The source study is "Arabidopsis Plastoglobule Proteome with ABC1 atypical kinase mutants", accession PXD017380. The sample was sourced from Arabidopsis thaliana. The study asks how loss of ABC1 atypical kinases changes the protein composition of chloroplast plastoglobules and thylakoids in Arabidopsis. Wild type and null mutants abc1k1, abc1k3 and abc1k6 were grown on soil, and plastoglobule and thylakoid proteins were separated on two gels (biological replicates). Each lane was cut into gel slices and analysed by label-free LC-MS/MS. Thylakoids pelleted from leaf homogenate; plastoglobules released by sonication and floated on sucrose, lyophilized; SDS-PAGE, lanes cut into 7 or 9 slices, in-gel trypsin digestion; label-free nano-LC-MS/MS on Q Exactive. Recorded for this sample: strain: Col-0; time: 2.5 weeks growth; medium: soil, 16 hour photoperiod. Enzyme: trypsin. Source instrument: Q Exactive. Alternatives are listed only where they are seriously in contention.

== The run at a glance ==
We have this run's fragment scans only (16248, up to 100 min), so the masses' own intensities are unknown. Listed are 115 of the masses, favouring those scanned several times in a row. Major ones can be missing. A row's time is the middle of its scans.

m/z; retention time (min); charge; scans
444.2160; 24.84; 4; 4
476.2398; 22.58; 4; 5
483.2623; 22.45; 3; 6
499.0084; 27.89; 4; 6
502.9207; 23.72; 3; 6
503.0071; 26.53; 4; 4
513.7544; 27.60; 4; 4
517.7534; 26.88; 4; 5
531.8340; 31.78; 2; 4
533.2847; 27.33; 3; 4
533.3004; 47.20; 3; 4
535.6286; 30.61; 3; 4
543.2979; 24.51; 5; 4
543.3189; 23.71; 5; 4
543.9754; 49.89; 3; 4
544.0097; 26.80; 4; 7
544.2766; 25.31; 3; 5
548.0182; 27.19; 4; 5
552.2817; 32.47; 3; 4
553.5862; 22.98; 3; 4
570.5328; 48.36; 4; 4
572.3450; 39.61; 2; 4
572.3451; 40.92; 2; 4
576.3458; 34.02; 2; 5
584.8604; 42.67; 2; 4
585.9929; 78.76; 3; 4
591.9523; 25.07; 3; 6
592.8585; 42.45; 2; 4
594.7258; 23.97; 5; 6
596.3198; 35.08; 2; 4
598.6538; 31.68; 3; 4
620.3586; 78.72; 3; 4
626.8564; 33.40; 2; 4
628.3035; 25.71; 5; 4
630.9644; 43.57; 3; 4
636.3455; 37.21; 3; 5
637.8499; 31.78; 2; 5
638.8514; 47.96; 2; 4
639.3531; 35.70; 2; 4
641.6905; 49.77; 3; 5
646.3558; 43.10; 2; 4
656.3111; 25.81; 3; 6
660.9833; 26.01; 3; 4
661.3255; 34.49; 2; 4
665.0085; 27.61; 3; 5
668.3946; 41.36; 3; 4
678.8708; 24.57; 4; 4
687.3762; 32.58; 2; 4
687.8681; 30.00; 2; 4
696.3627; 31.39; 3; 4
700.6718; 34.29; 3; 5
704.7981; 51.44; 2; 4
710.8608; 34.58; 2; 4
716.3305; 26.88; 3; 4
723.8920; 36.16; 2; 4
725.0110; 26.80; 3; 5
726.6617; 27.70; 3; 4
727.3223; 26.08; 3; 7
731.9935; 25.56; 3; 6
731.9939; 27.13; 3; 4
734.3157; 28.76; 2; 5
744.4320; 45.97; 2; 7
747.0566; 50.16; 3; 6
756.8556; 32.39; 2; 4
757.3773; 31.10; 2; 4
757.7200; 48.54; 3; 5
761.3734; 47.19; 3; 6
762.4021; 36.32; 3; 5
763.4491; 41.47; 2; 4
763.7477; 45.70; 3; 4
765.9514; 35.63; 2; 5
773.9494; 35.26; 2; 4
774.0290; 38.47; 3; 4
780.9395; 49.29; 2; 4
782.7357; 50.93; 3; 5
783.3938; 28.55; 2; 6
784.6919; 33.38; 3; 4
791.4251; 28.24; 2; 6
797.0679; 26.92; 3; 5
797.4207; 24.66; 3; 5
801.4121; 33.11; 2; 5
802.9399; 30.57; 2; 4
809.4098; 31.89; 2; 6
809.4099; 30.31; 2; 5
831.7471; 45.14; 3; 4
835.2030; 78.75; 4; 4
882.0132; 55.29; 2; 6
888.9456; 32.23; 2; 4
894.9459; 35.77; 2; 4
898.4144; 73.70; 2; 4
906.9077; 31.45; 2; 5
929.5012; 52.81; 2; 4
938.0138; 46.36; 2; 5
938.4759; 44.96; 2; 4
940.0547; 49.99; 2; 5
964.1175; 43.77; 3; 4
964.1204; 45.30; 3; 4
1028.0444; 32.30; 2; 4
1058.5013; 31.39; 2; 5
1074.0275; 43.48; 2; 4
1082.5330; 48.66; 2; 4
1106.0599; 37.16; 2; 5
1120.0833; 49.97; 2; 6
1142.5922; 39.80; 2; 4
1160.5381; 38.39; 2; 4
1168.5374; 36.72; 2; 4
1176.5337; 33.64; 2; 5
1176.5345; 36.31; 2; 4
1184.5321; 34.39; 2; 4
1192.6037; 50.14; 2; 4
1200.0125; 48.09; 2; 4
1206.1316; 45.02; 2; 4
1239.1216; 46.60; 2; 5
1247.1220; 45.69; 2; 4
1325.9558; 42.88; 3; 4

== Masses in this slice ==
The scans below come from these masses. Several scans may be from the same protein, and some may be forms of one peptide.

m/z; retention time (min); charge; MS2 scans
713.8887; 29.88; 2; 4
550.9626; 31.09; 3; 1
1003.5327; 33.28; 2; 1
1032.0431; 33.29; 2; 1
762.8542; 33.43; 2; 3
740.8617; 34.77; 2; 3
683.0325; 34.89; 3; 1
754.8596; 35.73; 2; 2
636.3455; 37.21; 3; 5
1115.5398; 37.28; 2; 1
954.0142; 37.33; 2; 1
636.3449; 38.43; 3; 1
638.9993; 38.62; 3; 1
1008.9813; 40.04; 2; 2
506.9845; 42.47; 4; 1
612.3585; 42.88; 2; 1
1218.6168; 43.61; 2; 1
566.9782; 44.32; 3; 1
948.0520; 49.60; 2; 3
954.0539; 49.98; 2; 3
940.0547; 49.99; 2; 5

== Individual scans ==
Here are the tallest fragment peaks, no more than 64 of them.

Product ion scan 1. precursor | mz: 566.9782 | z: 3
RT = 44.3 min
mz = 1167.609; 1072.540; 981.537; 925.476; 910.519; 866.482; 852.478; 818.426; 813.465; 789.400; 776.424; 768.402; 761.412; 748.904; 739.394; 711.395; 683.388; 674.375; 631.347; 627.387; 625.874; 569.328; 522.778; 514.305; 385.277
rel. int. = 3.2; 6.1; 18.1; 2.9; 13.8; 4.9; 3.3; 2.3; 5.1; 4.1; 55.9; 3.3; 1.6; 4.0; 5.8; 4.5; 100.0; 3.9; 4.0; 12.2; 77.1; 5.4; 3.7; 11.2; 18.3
Likeliest peptide: FWDLRAPWLEPLR
Est. probability: 0.99
From: Photosystem II CP43 reaction center protein (psbC, P56778)
Assigned peaks:
514.305,y4+
569.328,y9++
625.874,y10++
627.387,y5+
674.375,y11-H2O++
683.388,y11++
761.412,a6+
776.424,y12++
789.400,b6+
813.465,y6+
910.519,y7+
981.537,y8+
1072.540,b8+
1167.609,b9-H2O+

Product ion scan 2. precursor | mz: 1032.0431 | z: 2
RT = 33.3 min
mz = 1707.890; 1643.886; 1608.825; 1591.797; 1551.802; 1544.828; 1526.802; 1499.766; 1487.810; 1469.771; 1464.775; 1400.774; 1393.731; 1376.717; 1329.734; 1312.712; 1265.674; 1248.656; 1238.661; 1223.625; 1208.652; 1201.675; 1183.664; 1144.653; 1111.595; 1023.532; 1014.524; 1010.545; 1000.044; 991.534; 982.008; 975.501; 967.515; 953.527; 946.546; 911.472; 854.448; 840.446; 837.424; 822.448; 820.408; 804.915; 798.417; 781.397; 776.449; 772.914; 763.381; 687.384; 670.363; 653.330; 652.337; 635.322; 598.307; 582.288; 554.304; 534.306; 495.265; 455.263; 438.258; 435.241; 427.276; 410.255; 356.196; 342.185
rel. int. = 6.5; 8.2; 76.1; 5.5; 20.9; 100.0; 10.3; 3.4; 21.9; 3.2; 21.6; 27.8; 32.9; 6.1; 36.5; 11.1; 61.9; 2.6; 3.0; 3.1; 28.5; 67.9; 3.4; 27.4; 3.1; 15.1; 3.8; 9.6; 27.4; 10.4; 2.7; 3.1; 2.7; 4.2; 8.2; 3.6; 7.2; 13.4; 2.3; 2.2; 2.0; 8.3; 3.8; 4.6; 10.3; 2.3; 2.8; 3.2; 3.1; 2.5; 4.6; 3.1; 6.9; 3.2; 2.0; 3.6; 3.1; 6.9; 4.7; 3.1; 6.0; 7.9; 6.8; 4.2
Likeliest peptide: LGANVGSAQGPTGLGK(+57.02)YLM(+15.99)R
Est. probability: 0.75
From: Photosystem II CP43 reaction center protein (psbC, P56778), if the peptide is right
Assigned peaks:
356.196,b4+
435.241,y3+
455.263,b5+
534.306,y4-CH4SO+
582.288,b7-NH3+
598.307,y4+
653.330,b8-NH3+
772.914,y15-CH4SO++
776.449,y6-CH4SO+
798.417,b9+
804.915,y15++
822.448,y16-CH4SO++
837.424,b10-H2O+
840.446,y6+
854.448,y16++
911.472,y17++
946.546,y8-CH4SO+
953.527,y7+
975.501,y19++
1000.044,precursor-CH4SO++
1010.545,y8+
1023.532,precursor-NH3++
1111.595,y9+
1144.653,y10-CH4SO+
1201.675,y11-CH4SO+
1208.652,y10+
1248.656,y11-NH3+
1265.674,y11+
1329.734,y12-CH4SO+
1376.717,y12-NH3+
1393.731,y12+
1400.774,y13-CH4SO+
1464.775,y13+
1487.810,y14-CH4SO+
1544.828,y15-CH4SO+
1551.802,y14+
1591.797,y15-NH3+
1608.825,y15+
1643.886,y16-CH4SO+
1707.890,y16+

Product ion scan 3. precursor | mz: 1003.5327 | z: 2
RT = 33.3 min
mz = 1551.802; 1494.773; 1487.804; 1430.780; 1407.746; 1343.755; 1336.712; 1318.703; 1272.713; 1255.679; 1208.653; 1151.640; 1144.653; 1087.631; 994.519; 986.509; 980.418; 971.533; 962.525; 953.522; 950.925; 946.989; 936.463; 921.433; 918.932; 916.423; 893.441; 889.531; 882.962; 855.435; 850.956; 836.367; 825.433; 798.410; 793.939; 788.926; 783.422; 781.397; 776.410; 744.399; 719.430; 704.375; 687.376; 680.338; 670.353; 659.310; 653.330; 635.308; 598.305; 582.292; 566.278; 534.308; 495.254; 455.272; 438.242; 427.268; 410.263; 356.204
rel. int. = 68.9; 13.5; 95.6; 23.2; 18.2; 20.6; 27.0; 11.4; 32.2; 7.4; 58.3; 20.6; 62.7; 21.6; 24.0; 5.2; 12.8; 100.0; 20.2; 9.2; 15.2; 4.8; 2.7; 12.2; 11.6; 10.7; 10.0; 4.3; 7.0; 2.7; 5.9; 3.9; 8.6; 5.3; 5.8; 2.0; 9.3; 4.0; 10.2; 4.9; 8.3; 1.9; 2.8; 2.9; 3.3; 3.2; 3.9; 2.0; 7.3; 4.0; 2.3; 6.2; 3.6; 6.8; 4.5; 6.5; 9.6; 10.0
Likeliest peptide: LGANVGSAQGPTGLGKYLM(+15.99)R
Est. probability: 0.99
From: Photosystem II CP43 reaction center protein (psbC, P56778)
Assigned peaks:
438.242,b5-NH3+
495.254,b6-NH3+
534.308,y4-CH4SO+
582.292,b7-NH3+
598.305,y4+
653.330,b8-NH3+
670.353,b8+
704.375,y13++
776.410,y15++
781.397,b9-NH3+
783.422,y6+
798.410,b9+
850.956,y17-CH4SO++
855.435,b10+
882.962,y17++
889.531,y8-CH4SO+
946.989,y19++
953.522,y8+
971.533,precursor-CH4SO++
994.519,precursor-H2O++
1087.631,y10-CH4SO+
1144.653,y11-CH4SO+
1151.640,y10+
1208.653,y11+
1272.713,y12-CH4SO+
1318.703,y12-H2O+
1336.712,y12+
1343.755,y13-CH4SO+
1407.746,y13+
1430.780,y14-CH4SO+
1487.804,y15-CH4SO+
1494.773,y14+
1551.802,y15+

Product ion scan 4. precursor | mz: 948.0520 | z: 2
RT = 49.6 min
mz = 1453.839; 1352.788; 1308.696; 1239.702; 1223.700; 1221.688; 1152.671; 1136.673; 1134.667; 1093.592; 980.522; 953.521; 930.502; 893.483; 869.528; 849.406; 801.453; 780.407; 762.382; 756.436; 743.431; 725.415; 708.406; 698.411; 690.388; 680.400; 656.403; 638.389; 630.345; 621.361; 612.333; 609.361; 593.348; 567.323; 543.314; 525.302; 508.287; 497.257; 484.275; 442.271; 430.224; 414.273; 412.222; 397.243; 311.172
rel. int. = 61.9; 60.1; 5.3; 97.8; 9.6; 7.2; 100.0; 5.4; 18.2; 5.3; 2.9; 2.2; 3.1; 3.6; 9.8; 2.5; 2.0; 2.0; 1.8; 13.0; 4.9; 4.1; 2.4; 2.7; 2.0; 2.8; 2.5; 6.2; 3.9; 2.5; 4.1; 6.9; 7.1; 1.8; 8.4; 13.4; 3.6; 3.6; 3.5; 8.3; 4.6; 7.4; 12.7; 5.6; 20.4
Likeliest peptide: no confident match

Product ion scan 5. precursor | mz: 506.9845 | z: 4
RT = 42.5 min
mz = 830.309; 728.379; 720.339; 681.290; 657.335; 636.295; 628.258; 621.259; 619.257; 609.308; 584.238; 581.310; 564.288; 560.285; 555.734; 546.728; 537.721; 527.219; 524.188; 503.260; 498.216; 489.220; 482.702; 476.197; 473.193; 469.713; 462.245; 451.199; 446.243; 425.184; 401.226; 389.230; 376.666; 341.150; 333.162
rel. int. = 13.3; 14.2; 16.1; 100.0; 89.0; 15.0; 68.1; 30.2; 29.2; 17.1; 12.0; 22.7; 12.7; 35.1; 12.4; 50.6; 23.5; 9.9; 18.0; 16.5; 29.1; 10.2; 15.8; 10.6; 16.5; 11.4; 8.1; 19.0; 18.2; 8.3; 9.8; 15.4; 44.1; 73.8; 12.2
Likeliest peptide: ALYFGGVYDTWAPGGGDVR + an aluminium ion in place of three protons (+23.958 Da) (site open)
Est. probability: 0.40
From: Photosystem II CP43 reaction center protein (psbC, P56778), if the peptide is right
Assigned peaks:
341.150,y7++
376.666,y8++
425.184,internal YFGG
469.713,y9++
527.219,y5+
581.310,a6+
584.238,y6+
609.308,b6+
681.290,y7+

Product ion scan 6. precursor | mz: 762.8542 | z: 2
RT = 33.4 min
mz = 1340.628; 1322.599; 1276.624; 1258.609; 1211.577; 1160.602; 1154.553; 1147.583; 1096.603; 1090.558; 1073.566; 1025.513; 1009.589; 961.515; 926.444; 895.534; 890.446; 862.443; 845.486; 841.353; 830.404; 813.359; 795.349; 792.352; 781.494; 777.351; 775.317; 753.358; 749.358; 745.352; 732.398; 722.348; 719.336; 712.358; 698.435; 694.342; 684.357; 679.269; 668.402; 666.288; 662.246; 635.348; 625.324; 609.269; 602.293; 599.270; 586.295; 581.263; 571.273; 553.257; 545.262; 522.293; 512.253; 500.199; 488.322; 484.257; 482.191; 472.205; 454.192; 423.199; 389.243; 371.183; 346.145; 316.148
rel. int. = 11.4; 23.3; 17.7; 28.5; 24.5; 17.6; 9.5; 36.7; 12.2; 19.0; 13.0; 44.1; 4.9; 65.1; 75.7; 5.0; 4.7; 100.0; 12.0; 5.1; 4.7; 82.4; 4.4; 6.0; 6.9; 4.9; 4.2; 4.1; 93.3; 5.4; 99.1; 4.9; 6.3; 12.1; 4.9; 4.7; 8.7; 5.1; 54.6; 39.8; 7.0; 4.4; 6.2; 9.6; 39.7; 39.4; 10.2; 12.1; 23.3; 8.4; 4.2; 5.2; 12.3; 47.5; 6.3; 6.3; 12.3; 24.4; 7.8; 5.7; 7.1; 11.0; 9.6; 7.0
Likeliest peptide: SPT(+27.99)GEVIFGGETM(+15.99)R
Est. probability: 0.80
Other possibilities: S(+27.99)PTGEVIFGGETM(+15.99)R (prob. 0.05)
From: Photosystem II CP43 reaction center protein (psbC, P56778)
Assigned peaks (first sequence):
423.199,y3+
472.205,a5+
482.191,b5-H2O+
500.199,b5+
571.273,a6+
581.263,b6-H2O+
599.270,b6+
602.293,y6-CH4SO+
609.269,y5+
625.324,internal PT(+27.99)GEVI
666.288,y6+
684.357,a7+
694.342,b7-H2O+
712.358,b7+
719.336,y13++
749.358,y7-CH4SO+
795.349,y7-H2O+
813.359,y7+
862.443,y8-CH4SO+
926.444,y8+
961.515,y9-CH4SO+
1025.513,y9+
1090.558,y10-CH4SO+
1147.583,y11-CH4SO+
1154.553,y10+
1211.577,y11+
1276.624,y12-CH4SO+
1322.599,y12-H2O+
1340.628,y12+

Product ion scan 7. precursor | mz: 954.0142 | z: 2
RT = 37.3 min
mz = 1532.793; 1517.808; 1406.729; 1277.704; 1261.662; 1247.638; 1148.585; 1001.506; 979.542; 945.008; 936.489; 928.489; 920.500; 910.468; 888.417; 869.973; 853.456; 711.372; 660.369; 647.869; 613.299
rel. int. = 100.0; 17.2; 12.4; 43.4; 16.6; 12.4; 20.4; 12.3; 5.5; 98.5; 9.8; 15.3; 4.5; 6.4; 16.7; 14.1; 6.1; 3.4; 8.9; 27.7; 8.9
Likeliest peptide: APW(+15.99)LEPLRGPNGLDLSR
Est. probability: 0.40
From: Photosystem II CP43 reaction center protein (psbC, P56778), if the peptide is right
Assigned peaks:
613.299,b5+
647.869,y12++
660.369,y6+
853.456,y8-H2O+
869.973,y15++
910.468,y9-H2O+
928.489,y9+
945.008,precursor-H2O++
979.542,b8+
1277.704,y12-NH3+
1406.729,y13-NH3+
1532.793,b14+

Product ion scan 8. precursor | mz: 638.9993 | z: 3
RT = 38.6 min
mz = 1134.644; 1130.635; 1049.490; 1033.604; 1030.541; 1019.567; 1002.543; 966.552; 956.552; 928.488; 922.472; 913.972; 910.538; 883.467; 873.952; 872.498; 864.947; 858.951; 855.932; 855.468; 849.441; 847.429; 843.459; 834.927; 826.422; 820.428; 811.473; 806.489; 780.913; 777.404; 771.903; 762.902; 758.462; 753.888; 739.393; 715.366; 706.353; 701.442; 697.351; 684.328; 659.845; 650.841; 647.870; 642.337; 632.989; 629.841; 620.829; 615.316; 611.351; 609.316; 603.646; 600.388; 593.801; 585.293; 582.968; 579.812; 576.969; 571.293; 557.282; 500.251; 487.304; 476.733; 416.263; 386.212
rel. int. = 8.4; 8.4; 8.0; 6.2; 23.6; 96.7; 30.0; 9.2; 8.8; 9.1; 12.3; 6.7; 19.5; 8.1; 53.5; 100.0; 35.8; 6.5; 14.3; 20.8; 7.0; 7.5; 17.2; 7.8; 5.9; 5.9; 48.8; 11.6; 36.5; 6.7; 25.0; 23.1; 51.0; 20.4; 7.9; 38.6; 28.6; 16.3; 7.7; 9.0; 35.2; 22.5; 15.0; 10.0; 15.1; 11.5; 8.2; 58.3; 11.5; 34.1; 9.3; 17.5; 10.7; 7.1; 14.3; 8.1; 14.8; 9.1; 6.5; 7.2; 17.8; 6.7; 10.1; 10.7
Likeliest peptide: APWLEPLRGPNGLDLSR and an aluminium ion in place of three protons (+23.958 Da), position not fixed by the fragments
Est. probability: 0.40
From: Photosystem II CP43 reaction center protein (psbC, P56778), if the peptide is right
Assigned peaks:
476.733,y9++
582.968,y15+++
632.989,precursor-H2O+++
650.841,y12-H2O++
659.845,y12++
684.328,y6+
715.366,y13-H2O++
771.903,y14-H2O++
780.913,y14++
864.947,y15-H2O++
873.952,y15++
913.972,y16-NH3++
922.472,y16++
1002.543,b9-H2O+

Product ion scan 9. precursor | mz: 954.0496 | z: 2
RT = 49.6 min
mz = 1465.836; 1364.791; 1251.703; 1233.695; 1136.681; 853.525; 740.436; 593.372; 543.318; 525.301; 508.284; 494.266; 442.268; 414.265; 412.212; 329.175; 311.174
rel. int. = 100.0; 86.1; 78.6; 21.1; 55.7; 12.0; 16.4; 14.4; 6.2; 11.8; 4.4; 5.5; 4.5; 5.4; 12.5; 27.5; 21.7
Likeliest peptide: ITNLTLS(+27.99)PSVIFGYLLK
Est. probability: 0.90
From: Photosystem II CP43 reaction center protein (psbC, P56778)
Assigned peaks:
311.174,b3-H2O+
442.268,b4+
525.301,b5-H2O+
543.318,b5+
593.372,y5+
740.436,y6+
853.525,y7+
1136.681,y10+
1233.695,y11-H2O+
1251.703,y11+
1364.791,y12+
1465.836,y13+

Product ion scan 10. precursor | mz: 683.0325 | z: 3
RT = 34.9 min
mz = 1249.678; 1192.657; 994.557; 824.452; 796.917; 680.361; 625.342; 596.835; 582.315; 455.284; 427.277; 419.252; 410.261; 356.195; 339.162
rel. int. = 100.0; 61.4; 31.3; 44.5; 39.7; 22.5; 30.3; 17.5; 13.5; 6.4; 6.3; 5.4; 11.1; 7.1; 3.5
Likeliest peptide: LGANVGSAQGPTGLGK(+57.02)YLMR
Est. probability: 0.40
From: Photosystem II CP43 reaction center protein (psbC, P56778), if the peptide is right
Assigned peaks:
339.162,b4-NH3+
356.195,b4+
419.252,y3+
582.315,y4+
596.835,y10++
625.342,y11++
680.361,y12-H2O++
796.917,y15++
824.452,y6+
994.557,y8+
1192.657,y10+
1249.678,y11+

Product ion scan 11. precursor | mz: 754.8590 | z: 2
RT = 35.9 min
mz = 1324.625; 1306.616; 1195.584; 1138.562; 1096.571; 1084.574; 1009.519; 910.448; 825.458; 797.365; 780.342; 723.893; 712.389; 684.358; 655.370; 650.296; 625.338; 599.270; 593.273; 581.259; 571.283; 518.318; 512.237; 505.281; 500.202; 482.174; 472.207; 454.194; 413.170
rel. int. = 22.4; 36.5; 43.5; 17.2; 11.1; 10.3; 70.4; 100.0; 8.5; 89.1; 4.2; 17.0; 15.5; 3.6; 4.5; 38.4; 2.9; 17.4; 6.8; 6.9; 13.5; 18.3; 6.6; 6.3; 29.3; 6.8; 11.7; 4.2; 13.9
Likeliest peptide: SPT(+27.99)GEVIFGGETMR
Est. probability: 0.80
Other possibilities: S(+27.99)PTGEVIFGGETMR (prob. 0.05); (+27.99)-SPTGEVIFGGETMR (prob. 0.05)
From: Photosystem II CP43 reaction center protein (psbC, P56778)
Assigned peaks (first sequence):
413.170,internal PT(+27.99)GE
472.207,a5+
500.202,b5+
512.237,internal PT(+27.99)GEV
581.259,b6-H2O+
593.273,y5+
599.270,b6+
650.296,y6+
780.342,y7-NH3+
797.365,y7+
910.448,y8+
1009.519,y9+
1138.562,y10+
1195.584,y11+
1306.616,y12-H2O+
1324.625,y12+

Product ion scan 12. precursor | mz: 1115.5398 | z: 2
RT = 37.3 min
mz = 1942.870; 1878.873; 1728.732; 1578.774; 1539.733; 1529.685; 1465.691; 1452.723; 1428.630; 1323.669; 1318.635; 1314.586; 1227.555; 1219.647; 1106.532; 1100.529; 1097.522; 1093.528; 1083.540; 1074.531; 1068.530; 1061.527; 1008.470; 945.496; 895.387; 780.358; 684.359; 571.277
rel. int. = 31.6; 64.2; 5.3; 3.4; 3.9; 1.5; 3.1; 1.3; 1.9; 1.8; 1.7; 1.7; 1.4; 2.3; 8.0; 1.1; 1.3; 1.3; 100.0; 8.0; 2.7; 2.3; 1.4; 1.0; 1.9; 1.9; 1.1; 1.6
Likeliest peptide: SPTGEVIFGGETM(+15.99)RFW(+15.99)DLR
Est. probability: 0.35
From: Photosystem II CP43 reaction center protein (psbC, P56778), if the peptide is right
Assigned peaks:
571.277,b6+
684.359,b7+
1074.531,b11+
1083.540,precursor-CH4SO++
1106.532,precursor-H2O++
1529.685,y12-NH3+
1878.873,b17-CH4SO+
1942.870,b17+

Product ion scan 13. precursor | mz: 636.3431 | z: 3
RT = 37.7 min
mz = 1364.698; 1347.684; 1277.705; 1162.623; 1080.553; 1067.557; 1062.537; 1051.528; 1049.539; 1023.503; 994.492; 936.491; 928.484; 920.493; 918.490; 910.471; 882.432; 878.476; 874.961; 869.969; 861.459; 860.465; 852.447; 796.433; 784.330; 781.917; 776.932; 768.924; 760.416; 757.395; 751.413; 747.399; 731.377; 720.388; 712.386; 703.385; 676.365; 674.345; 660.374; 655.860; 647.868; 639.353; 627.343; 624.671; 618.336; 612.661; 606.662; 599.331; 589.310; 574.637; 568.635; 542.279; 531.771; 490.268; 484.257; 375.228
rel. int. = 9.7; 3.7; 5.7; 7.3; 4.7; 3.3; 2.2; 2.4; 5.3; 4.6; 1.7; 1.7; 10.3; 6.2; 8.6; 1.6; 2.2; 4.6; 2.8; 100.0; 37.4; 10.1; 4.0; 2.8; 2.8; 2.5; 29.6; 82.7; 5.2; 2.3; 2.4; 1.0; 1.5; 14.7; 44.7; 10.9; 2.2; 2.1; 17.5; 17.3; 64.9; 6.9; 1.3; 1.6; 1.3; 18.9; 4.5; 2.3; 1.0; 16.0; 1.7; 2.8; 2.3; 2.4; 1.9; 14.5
Likeliest peptide: APW(+15.99)LEPLRGPNGLDLSR
Est. probability: 0.75
From: Photosystem II CP43 reaction center protein (psbC, P56778), if the peptide is right
Assigned peaks:
375.228,y3+
484.257,b4+
490.268,y4+
599.331,y11++
612.661,y16+++
639.353,y12-NH3++
647.868,y12++
660.374,y6+
703.385,y13-H2O++
712.386,y13++
757.395,y7-NH3+
760.416,y14-NH3++
768.924,y14++
861.459,y15-NH3++
869.969,y15++
910.471,y9-H2O+
918.490,y16++
928.484,y9+
1067.557,y10-NH3+
1277.705,y12-NH3+

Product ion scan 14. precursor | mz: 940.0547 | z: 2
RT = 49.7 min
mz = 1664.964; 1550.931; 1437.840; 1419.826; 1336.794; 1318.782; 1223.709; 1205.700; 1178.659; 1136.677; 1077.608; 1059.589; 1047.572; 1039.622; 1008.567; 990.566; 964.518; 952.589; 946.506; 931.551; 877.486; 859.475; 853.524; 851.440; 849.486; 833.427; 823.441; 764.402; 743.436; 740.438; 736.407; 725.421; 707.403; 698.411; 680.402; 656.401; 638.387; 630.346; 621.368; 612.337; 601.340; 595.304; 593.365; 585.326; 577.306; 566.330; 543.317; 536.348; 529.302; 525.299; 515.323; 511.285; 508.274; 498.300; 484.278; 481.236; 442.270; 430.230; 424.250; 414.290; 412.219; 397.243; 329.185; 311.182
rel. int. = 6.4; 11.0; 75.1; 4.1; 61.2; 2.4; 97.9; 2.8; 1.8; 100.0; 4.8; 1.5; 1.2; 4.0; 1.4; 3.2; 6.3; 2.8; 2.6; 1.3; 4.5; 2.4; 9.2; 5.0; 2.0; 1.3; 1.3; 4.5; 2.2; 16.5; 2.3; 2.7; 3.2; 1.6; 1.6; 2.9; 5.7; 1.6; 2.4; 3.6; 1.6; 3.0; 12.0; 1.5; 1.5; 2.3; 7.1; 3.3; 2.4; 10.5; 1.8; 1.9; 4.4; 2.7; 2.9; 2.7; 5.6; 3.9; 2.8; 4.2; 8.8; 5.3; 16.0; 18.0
Relative to scan 9, this peptide measures about 27.99 Da lighter. Recurring here: scan 9's b4+, b5+, y5+, y6+, y7+ and y10+. Shifted by that mass: that scan's y11+ to 1223.709, y12+ to 1336.794, y13+ to 1437.840.
Likeliest peptide: ITNLTLSPSVIFGYLLK
Est. probability: 0.99
From: Photosystem II CP43 reaction center protein (psbC, P56778)
Assigned peaks:
329.185,b3+
397.243,internal PSVI
430.230,internal TNLT
442.270,b4+
515.323,a5+
525.299,b5-H2O+
536.348,y4+
543.317,b5+
593.365,y5+
601.340,internal PSVIFG
638.387,b6-H2O+
656.401,b6+
725.421,b7-H2O+
740.438,y6+
743.436,b7+
853.524,y7+
931.551,precursor-NH3++
952.589,y8+
1008.567,b10-H2O+
1039.622,y9+
1136.677,y10+
1205.700,y11-H2O+
1223.709,y11+
1318.782,y12-H2O+
1336.794,y12+
1419.826,y13-H2O+
1437.840,y13+
1550.931,y14+
1664.964,y15+

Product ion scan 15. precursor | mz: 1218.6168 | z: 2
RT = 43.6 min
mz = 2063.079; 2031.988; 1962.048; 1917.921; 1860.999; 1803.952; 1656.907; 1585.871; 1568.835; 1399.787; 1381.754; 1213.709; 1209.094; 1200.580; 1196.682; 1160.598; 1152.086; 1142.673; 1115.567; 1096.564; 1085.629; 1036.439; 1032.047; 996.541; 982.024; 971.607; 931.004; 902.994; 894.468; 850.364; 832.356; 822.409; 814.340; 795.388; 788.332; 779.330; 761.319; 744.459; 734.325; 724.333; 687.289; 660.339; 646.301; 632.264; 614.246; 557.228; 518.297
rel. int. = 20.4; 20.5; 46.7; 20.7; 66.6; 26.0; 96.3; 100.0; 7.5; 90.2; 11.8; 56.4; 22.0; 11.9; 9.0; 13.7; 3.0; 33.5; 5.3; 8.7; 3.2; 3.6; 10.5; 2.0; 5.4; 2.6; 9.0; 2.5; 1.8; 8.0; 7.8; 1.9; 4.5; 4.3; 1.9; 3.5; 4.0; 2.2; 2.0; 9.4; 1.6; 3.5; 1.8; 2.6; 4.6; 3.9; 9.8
Likeliest peptide: DQETTGFAWWAGNARLINLSGK selected as M+1
Est. probability: 0.99
From: Photosystem II CP43 reaction center protein (psbC, P56778)
Assigned peaks:
518.297,y5+
557.228,b5-H2O+
614.246,b6-H2O+
632.264,b6+
744.459,y7+
761.319,b7-H2O+
779.330,b7+
832.356,b8-H2O+
850.364,b8+
931.004,y17++
971.607,y9+
1032.047,y19++
1036.439,b9+
1085.629,y10+
1096.564,y20++
1142.673,y11+
1152.086,y21-NH3++
1160.598,y21++
1196.682,y12-NH3+
1209.094,precursor-H2O++
1213.709,y12+
1381.754,y13-H2O+
1399.787,y13+
1568.835,y14-NH3+
1585.871,y14+
1656.907,y15+
1803.952,y16+
1860.999,y17+
1917.921,b17+
1962.048,y18+
2031.988,b18+
2063.079,y19+

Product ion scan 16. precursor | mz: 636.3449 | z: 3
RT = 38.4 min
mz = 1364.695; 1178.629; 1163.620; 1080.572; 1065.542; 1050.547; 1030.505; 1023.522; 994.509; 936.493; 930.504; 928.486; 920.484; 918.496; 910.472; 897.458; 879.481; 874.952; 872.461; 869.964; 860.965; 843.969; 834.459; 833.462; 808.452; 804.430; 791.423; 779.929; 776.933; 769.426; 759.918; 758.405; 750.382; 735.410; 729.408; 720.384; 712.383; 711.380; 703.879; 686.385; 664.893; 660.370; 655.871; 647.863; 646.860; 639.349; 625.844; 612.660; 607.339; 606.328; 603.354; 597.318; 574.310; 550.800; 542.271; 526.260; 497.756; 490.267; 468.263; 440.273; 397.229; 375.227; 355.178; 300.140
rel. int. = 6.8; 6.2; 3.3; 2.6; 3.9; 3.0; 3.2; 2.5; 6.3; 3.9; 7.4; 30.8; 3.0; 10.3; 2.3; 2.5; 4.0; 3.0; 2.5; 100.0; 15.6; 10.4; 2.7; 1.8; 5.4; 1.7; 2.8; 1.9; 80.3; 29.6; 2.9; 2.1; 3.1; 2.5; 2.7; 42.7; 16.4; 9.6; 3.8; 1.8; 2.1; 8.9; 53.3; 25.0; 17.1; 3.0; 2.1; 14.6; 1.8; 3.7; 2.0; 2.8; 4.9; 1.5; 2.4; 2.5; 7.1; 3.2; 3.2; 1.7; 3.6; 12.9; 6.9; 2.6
Likeliest peptide: APWLEPLRGP(+15.99)NGLDLSR
Est. probability: 0.25
Other possibilities: APWLEP(+15.99)LRGPNGLDLSR (prob. 0.15)
From: Photosystem II CP43 reaction center protein (psbC, P56778), if the peptide is right
Assigned peaks (first sequence):
355.178,b3+
397.229,internal PWL
468.263,b4+
490.267,y4+
542.271,y10-NH3++
550.800,y10++
597.318,b5+
603.354,y5+
607.339,y11++
646.860,y12-H2O++
655.871,y12++
660.370,y6+
711.380,y13-H2O++
720.384,y13++
776.933,y14++
860.965,y15-H2O++
869.964,y15++
918.496,y16++

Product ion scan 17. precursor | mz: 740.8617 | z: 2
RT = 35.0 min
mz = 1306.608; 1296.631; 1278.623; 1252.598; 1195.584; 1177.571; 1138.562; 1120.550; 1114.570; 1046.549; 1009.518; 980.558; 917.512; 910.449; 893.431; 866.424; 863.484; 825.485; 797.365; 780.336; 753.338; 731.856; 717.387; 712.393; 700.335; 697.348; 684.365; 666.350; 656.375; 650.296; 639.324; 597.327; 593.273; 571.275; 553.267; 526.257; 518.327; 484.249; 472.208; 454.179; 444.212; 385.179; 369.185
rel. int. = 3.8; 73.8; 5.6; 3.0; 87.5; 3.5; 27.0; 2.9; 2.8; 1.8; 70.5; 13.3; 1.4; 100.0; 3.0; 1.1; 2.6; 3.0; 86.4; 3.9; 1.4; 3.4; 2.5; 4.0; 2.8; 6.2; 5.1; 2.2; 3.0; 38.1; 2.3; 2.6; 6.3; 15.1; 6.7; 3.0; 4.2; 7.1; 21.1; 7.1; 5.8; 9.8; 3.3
Likeliest peptide: SPTGEVIFGGETMR
Est. probability: 0.99
From: Photosystem II CP43 reaction center protein (psbC, P56778)
Assigned peaks:
444.212,a5+
472.208,b5+
553.267,b6-H2O+
571.275,b6+
593.273,y5+
597.327,internal PTGEVI
650.296,y6+
666.350,b7-H2O+
684.365,b7+
697.348,y13++
731.856,precursor-H2O++
780.336,y7-NH3+
797.365,y7+
893.431,y8-NH3+
910.449,y8+
1009.518,y9+
1120.550,y10-H2O+
1138.562,y10+
1177.571,y11-H2O+
1195.584,y11+
1278.623,y12-H2O+
1296.631,y12+
1306.608,b13+

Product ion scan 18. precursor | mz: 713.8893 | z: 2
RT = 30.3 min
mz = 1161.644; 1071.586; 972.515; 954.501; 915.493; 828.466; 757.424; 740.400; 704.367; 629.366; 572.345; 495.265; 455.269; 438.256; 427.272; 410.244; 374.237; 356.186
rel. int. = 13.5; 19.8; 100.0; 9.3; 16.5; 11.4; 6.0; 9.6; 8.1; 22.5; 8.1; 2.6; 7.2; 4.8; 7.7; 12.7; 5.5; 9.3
Compared with scan 3, the neutral mass is about 579.29 Da lighter. Shifted by that mass: scan 3's y8+ to 374.237 (y4+ here), y10+ to 572.345 (y6+ here), y11+ to 629.366 (y7+ here), y12+ to 757.424 (y8+ here), y13+ to 828.466 (y9+ here).
Likeliest peptide: LGANVGSAQGPTGLGK
Est. probability: 0.99
From: Photosystem II CP43 reaction center protein (psbC, P56778)
Assigned peaks:
374.237,y4+
427.272,a5+
455.269,b5+
495.265,b6-NH3+
572.345,y6+
629.366,y7+
740.400,y8-NH3+
757.424,y8+
828.466,y9+
915.493,y10+
954.501,y11-H2O+
972.515,y11+
1071.586,y12+

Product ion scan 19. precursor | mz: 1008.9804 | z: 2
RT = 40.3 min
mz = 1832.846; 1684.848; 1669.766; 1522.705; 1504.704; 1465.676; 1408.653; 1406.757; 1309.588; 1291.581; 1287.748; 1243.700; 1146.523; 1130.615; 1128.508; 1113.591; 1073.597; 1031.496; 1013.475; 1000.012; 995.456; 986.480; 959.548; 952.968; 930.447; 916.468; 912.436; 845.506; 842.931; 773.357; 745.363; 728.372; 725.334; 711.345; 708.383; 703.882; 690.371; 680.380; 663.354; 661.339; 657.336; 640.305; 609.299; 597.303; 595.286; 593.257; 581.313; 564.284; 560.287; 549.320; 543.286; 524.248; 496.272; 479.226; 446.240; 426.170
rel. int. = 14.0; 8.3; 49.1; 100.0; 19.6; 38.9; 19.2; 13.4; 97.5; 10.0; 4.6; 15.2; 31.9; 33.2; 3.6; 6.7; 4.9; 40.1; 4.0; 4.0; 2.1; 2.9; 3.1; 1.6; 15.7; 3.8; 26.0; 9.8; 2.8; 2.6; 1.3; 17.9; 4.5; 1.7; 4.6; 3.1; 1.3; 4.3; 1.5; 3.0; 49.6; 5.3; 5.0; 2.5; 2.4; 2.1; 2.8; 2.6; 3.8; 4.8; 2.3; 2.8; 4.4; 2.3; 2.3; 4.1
Likeliest peptide: ALYFGGVYDTW(+15.99)APGGGDVR
Est. probability: 0.90
From: Photosystem II CP43 reaction center protein (psbC, P56778)
Assigned peaks:
446.240,y4+
560.287,y6+
581.313,a6+
609.299,b6+
640.305,y7-NH3+
657.336,y7+
680.380,a7+
690.371,b7-H2O+
708.383,b7+
711.345,y8-NH3+
728.372,y8+
912.436,y9-H2O+
930.447,y9+
986.480,b9+
1013.475,y10-H2O+
1031.496,y10+
1128.508,y11-H2O+
1146.523,y11+
1291.581,y12-H2O+
1309.588,y12+
1408.653,y13+
1465.676,y14+
1504.704,y15-H2O+
1522.705,y15+
1669.766,y16+
1832.846,y17+

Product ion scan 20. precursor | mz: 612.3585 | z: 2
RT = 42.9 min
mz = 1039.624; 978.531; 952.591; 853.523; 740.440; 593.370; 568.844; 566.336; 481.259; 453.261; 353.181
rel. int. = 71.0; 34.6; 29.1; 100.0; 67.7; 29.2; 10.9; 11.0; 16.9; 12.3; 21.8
Relative to scan 14, this peptide measures about 655.39 Da lighter. Shared peaks include that scan's y5+, y6+, y7+, y8+ and y9+.
Likeliest peptide: SPSVIFGYLLK
Est. probability: 0.99
From: Photosystem II CP43 reaction center protein (psbC, P56778)
Assigned peaks:
353.181,b4-H2O+
568.844,y10++
593.370,y5+
740.440,y6+
853.523,y7+
952.591,y8+
1039.624,y9+

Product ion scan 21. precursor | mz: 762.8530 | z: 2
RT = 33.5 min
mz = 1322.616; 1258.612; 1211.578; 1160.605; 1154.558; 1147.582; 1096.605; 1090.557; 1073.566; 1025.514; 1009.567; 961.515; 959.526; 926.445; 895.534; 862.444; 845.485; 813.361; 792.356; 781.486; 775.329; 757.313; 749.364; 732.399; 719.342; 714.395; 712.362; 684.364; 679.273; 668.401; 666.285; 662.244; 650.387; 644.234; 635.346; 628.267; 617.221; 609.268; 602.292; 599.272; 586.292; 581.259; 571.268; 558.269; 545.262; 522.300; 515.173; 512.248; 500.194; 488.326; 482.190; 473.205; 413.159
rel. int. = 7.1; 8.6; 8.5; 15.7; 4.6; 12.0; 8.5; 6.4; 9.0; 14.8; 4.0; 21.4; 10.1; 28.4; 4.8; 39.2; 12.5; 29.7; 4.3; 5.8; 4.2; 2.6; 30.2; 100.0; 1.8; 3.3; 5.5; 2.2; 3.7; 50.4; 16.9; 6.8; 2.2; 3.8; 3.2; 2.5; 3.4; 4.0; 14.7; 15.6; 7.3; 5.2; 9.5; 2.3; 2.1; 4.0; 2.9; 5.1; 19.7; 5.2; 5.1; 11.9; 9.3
Likeliest peptide: SPT(+27.99)GEVIFGGETM(+15.99)R
Est. probability: 0.70
Other possibilities: (+27.99)-SPTGEVIFGGETM(+15.99)R (prob. 0.10); S(+27.99)PTGEVIFGGETM(+15.99)R (prob. 0.05)
From: Photosystem II CP43 reaction center protein (psbC, P56778)
Assigned peaks (first sequence):
482.190,b5-H2O+
581.259,b6-H2O+
599.272,b6+
602.292,y6-CH4SO+
609.268,y5+
666.285,y6+
684.364,a7+
712.362,b7+
719.342,y13++
749.364,y7-CH4SO+
813.361,y7+
862.444,y8-CH4SO+
926.445,y8+
961.515,y9-CH4SO+
1025.514,y9+
1090.557,y10-CH4SO+
1147.582,y11-CH4SO+
1154.558,y10+
1211.578,y11+
1322.616,y12-H2O+

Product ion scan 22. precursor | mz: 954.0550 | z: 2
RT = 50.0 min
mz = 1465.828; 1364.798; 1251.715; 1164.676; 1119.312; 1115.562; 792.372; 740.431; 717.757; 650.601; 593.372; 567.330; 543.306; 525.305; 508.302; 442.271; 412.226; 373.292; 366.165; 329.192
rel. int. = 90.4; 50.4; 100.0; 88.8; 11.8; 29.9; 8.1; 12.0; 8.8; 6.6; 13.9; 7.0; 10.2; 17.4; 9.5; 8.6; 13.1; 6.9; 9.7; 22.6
Likeliest peptide: ITNLTLSPS(+27.99)VIFGYLLK
Est. probability: 0.35
From: Photosystem II CP43 reaction center protein (psbC, P56778), if the peptide is right
Assigned peaks:
442.271,b4+
525.305,b5-H2O+
593.372,y5+
740.431,y6+
1164.676,y10+
1251.715,y11+
1364.798,y12+
1465.828,y13+

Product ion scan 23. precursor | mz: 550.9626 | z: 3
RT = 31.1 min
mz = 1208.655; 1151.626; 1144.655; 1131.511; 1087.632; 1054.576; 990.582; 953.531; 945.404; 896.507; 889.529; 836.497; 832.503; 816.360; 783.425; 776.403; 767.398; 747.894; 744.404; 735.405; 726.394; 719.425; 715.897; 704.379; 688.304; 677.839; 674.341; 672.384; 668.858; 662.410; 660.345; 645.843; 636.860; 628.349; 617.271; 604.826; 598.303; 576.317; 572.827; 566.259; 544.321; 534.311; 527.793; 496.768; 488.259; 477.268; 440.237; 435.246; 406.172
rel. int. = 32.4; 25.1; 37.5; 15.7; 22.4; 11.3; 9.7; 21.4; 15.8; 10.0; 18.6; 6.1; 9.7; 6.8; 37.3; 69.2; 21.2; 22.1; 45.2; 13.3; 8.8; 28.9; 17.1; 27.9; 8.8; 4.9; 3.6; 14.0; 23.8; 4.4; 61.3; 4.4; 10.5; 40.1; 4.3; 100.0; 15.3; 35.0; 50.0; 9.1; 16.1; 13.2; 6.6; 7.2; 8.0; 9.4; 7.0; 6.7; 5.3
Against scan 3, the neutral mass is about 355.18 Da lighter. The peaks in common include scan 3's y4+, y6+, y8+, y10+, y11+, y13++ and y15++.
Likeliest peptide: VGSAQGPTGLGKYLM(+15.99)R
Est. probability: 0.99
From: Photosystem II CP43 reaction center protein (psbC, P56778)
Assigned peaks:
435.246,y3+
440.237,y7-NH3++
477.268,y8++
527.793,y9++
544.321,y10-CH4SO++
572.827,y11-CH4SO++
576.317,y10++
598.303,y4+
604.826,y11++
636.860,y12-CH4SO++
660.345,y12-NH3++
668.858,y12++
704.379,y13++
715.897,y14-CH4SO++
719.425,y6-CH4SO+
726.394,y5+
744.404,y15-CH4SO++
747.894,y14++
767.398,y15-H2O++
776.403,y15++
783.425,y6+
832.503,y7-CH4SO+
889.529,y8-CH4SO+
896.507,y7+
953.531,y8+
990.582,y9-CH4SO+
1054.576,y9+
1087.632,y10-CH4SO+
1144.655,y11-CH4SO+
1151.626,y10+
1208.655,y11+

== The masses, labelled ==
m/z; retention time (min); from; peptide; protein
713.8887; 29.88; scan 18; LGANVGSAQGPTGLGK; psbC
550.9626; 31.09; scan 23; VGSAQGPTGLGKYLM(+15.99)R; psbC
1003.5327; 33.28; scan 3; LGANVGSAQGPTGLGKYLM(+15.99)R; psbC
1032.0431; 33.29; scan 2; LGANVGSAQGPTGLGK(+57.02)YLM(+15.99)R (uncertain); psbC, if the peptide is right
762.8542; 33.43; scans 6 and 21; SPT(+27.99)GEVIFGGETM(+15.99)R (site uncertain); psbC
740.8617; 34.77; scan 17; SPTGEVIFGGETMR; psbC
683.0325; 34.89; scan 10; LGANVGSAQGPTGLGK(+57.02)YLMR (only a guess); psbC, if the peptide is right
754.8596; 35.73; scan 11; SPT(+27.99)GEVIFGGETMR (site uncertain); psbC
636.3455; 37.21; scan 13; APW(+15.99)LEPLRGPNGLDLSR (uncertain); psbC, if the peptide is right
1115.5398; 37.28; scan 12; SPTGEVIFGGETM(+15.99)RFW(+15.99)DLR (only a guess); psbC, if the peptide is right
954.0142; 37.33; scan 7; APW(+15.99)LEPLRGPNGLDLSR (only a guess); psbC, if the peptide is right
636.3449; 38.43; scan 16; APWLEPLRGP(+15.99)NGLDLSR (only a guess); psbC, if the peptide is right
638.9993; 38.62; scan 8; APWLEPLRGPNGLDLSR plus an aluminium ion in place of three protons (+23.958 Da), site not determined (only a guess); psbC, if the peptide is right
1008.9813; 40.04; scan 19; ALYFGGVYDTW(+15.99)APGGGDVR; psbC
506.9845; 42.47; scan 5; ALYFGGVYDTWAPGGGDVR and an aluminium ion in place of three protons (+23.958 Da), position not fixed by the fragments (only a guess); psbC, if the peptide is right
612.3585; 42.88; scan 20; SPSVIFGYLLK; psbC
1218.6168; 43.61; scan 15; DQETTGFAWWAGNARLINLSGK selected as M+1; psbC
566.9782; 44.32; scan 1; FWDLRAPWLEPLR; psbC
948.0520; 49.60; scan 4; no label; -
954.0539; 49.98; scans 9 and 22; ITNLTLS(+27.99)PSVIFGYLLK; psbC
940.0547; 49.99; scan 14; ITNLTLSPSVIFGYLLK; psbC

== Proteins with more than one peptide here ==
- Scans 1, 3, 6, 9, 11, 14, 15, 17, 18, 19, 20, 21 and 23: 9 peptides of Photosystem II CP43 reaction center protein (psbC, P56778). These scans cover residues 27-48, 179-197, 199-215 and 324-370 of its 473 residues. Scans 2, 5, 7, 8, 10, 12, 13, 16 and 22 may belong here too.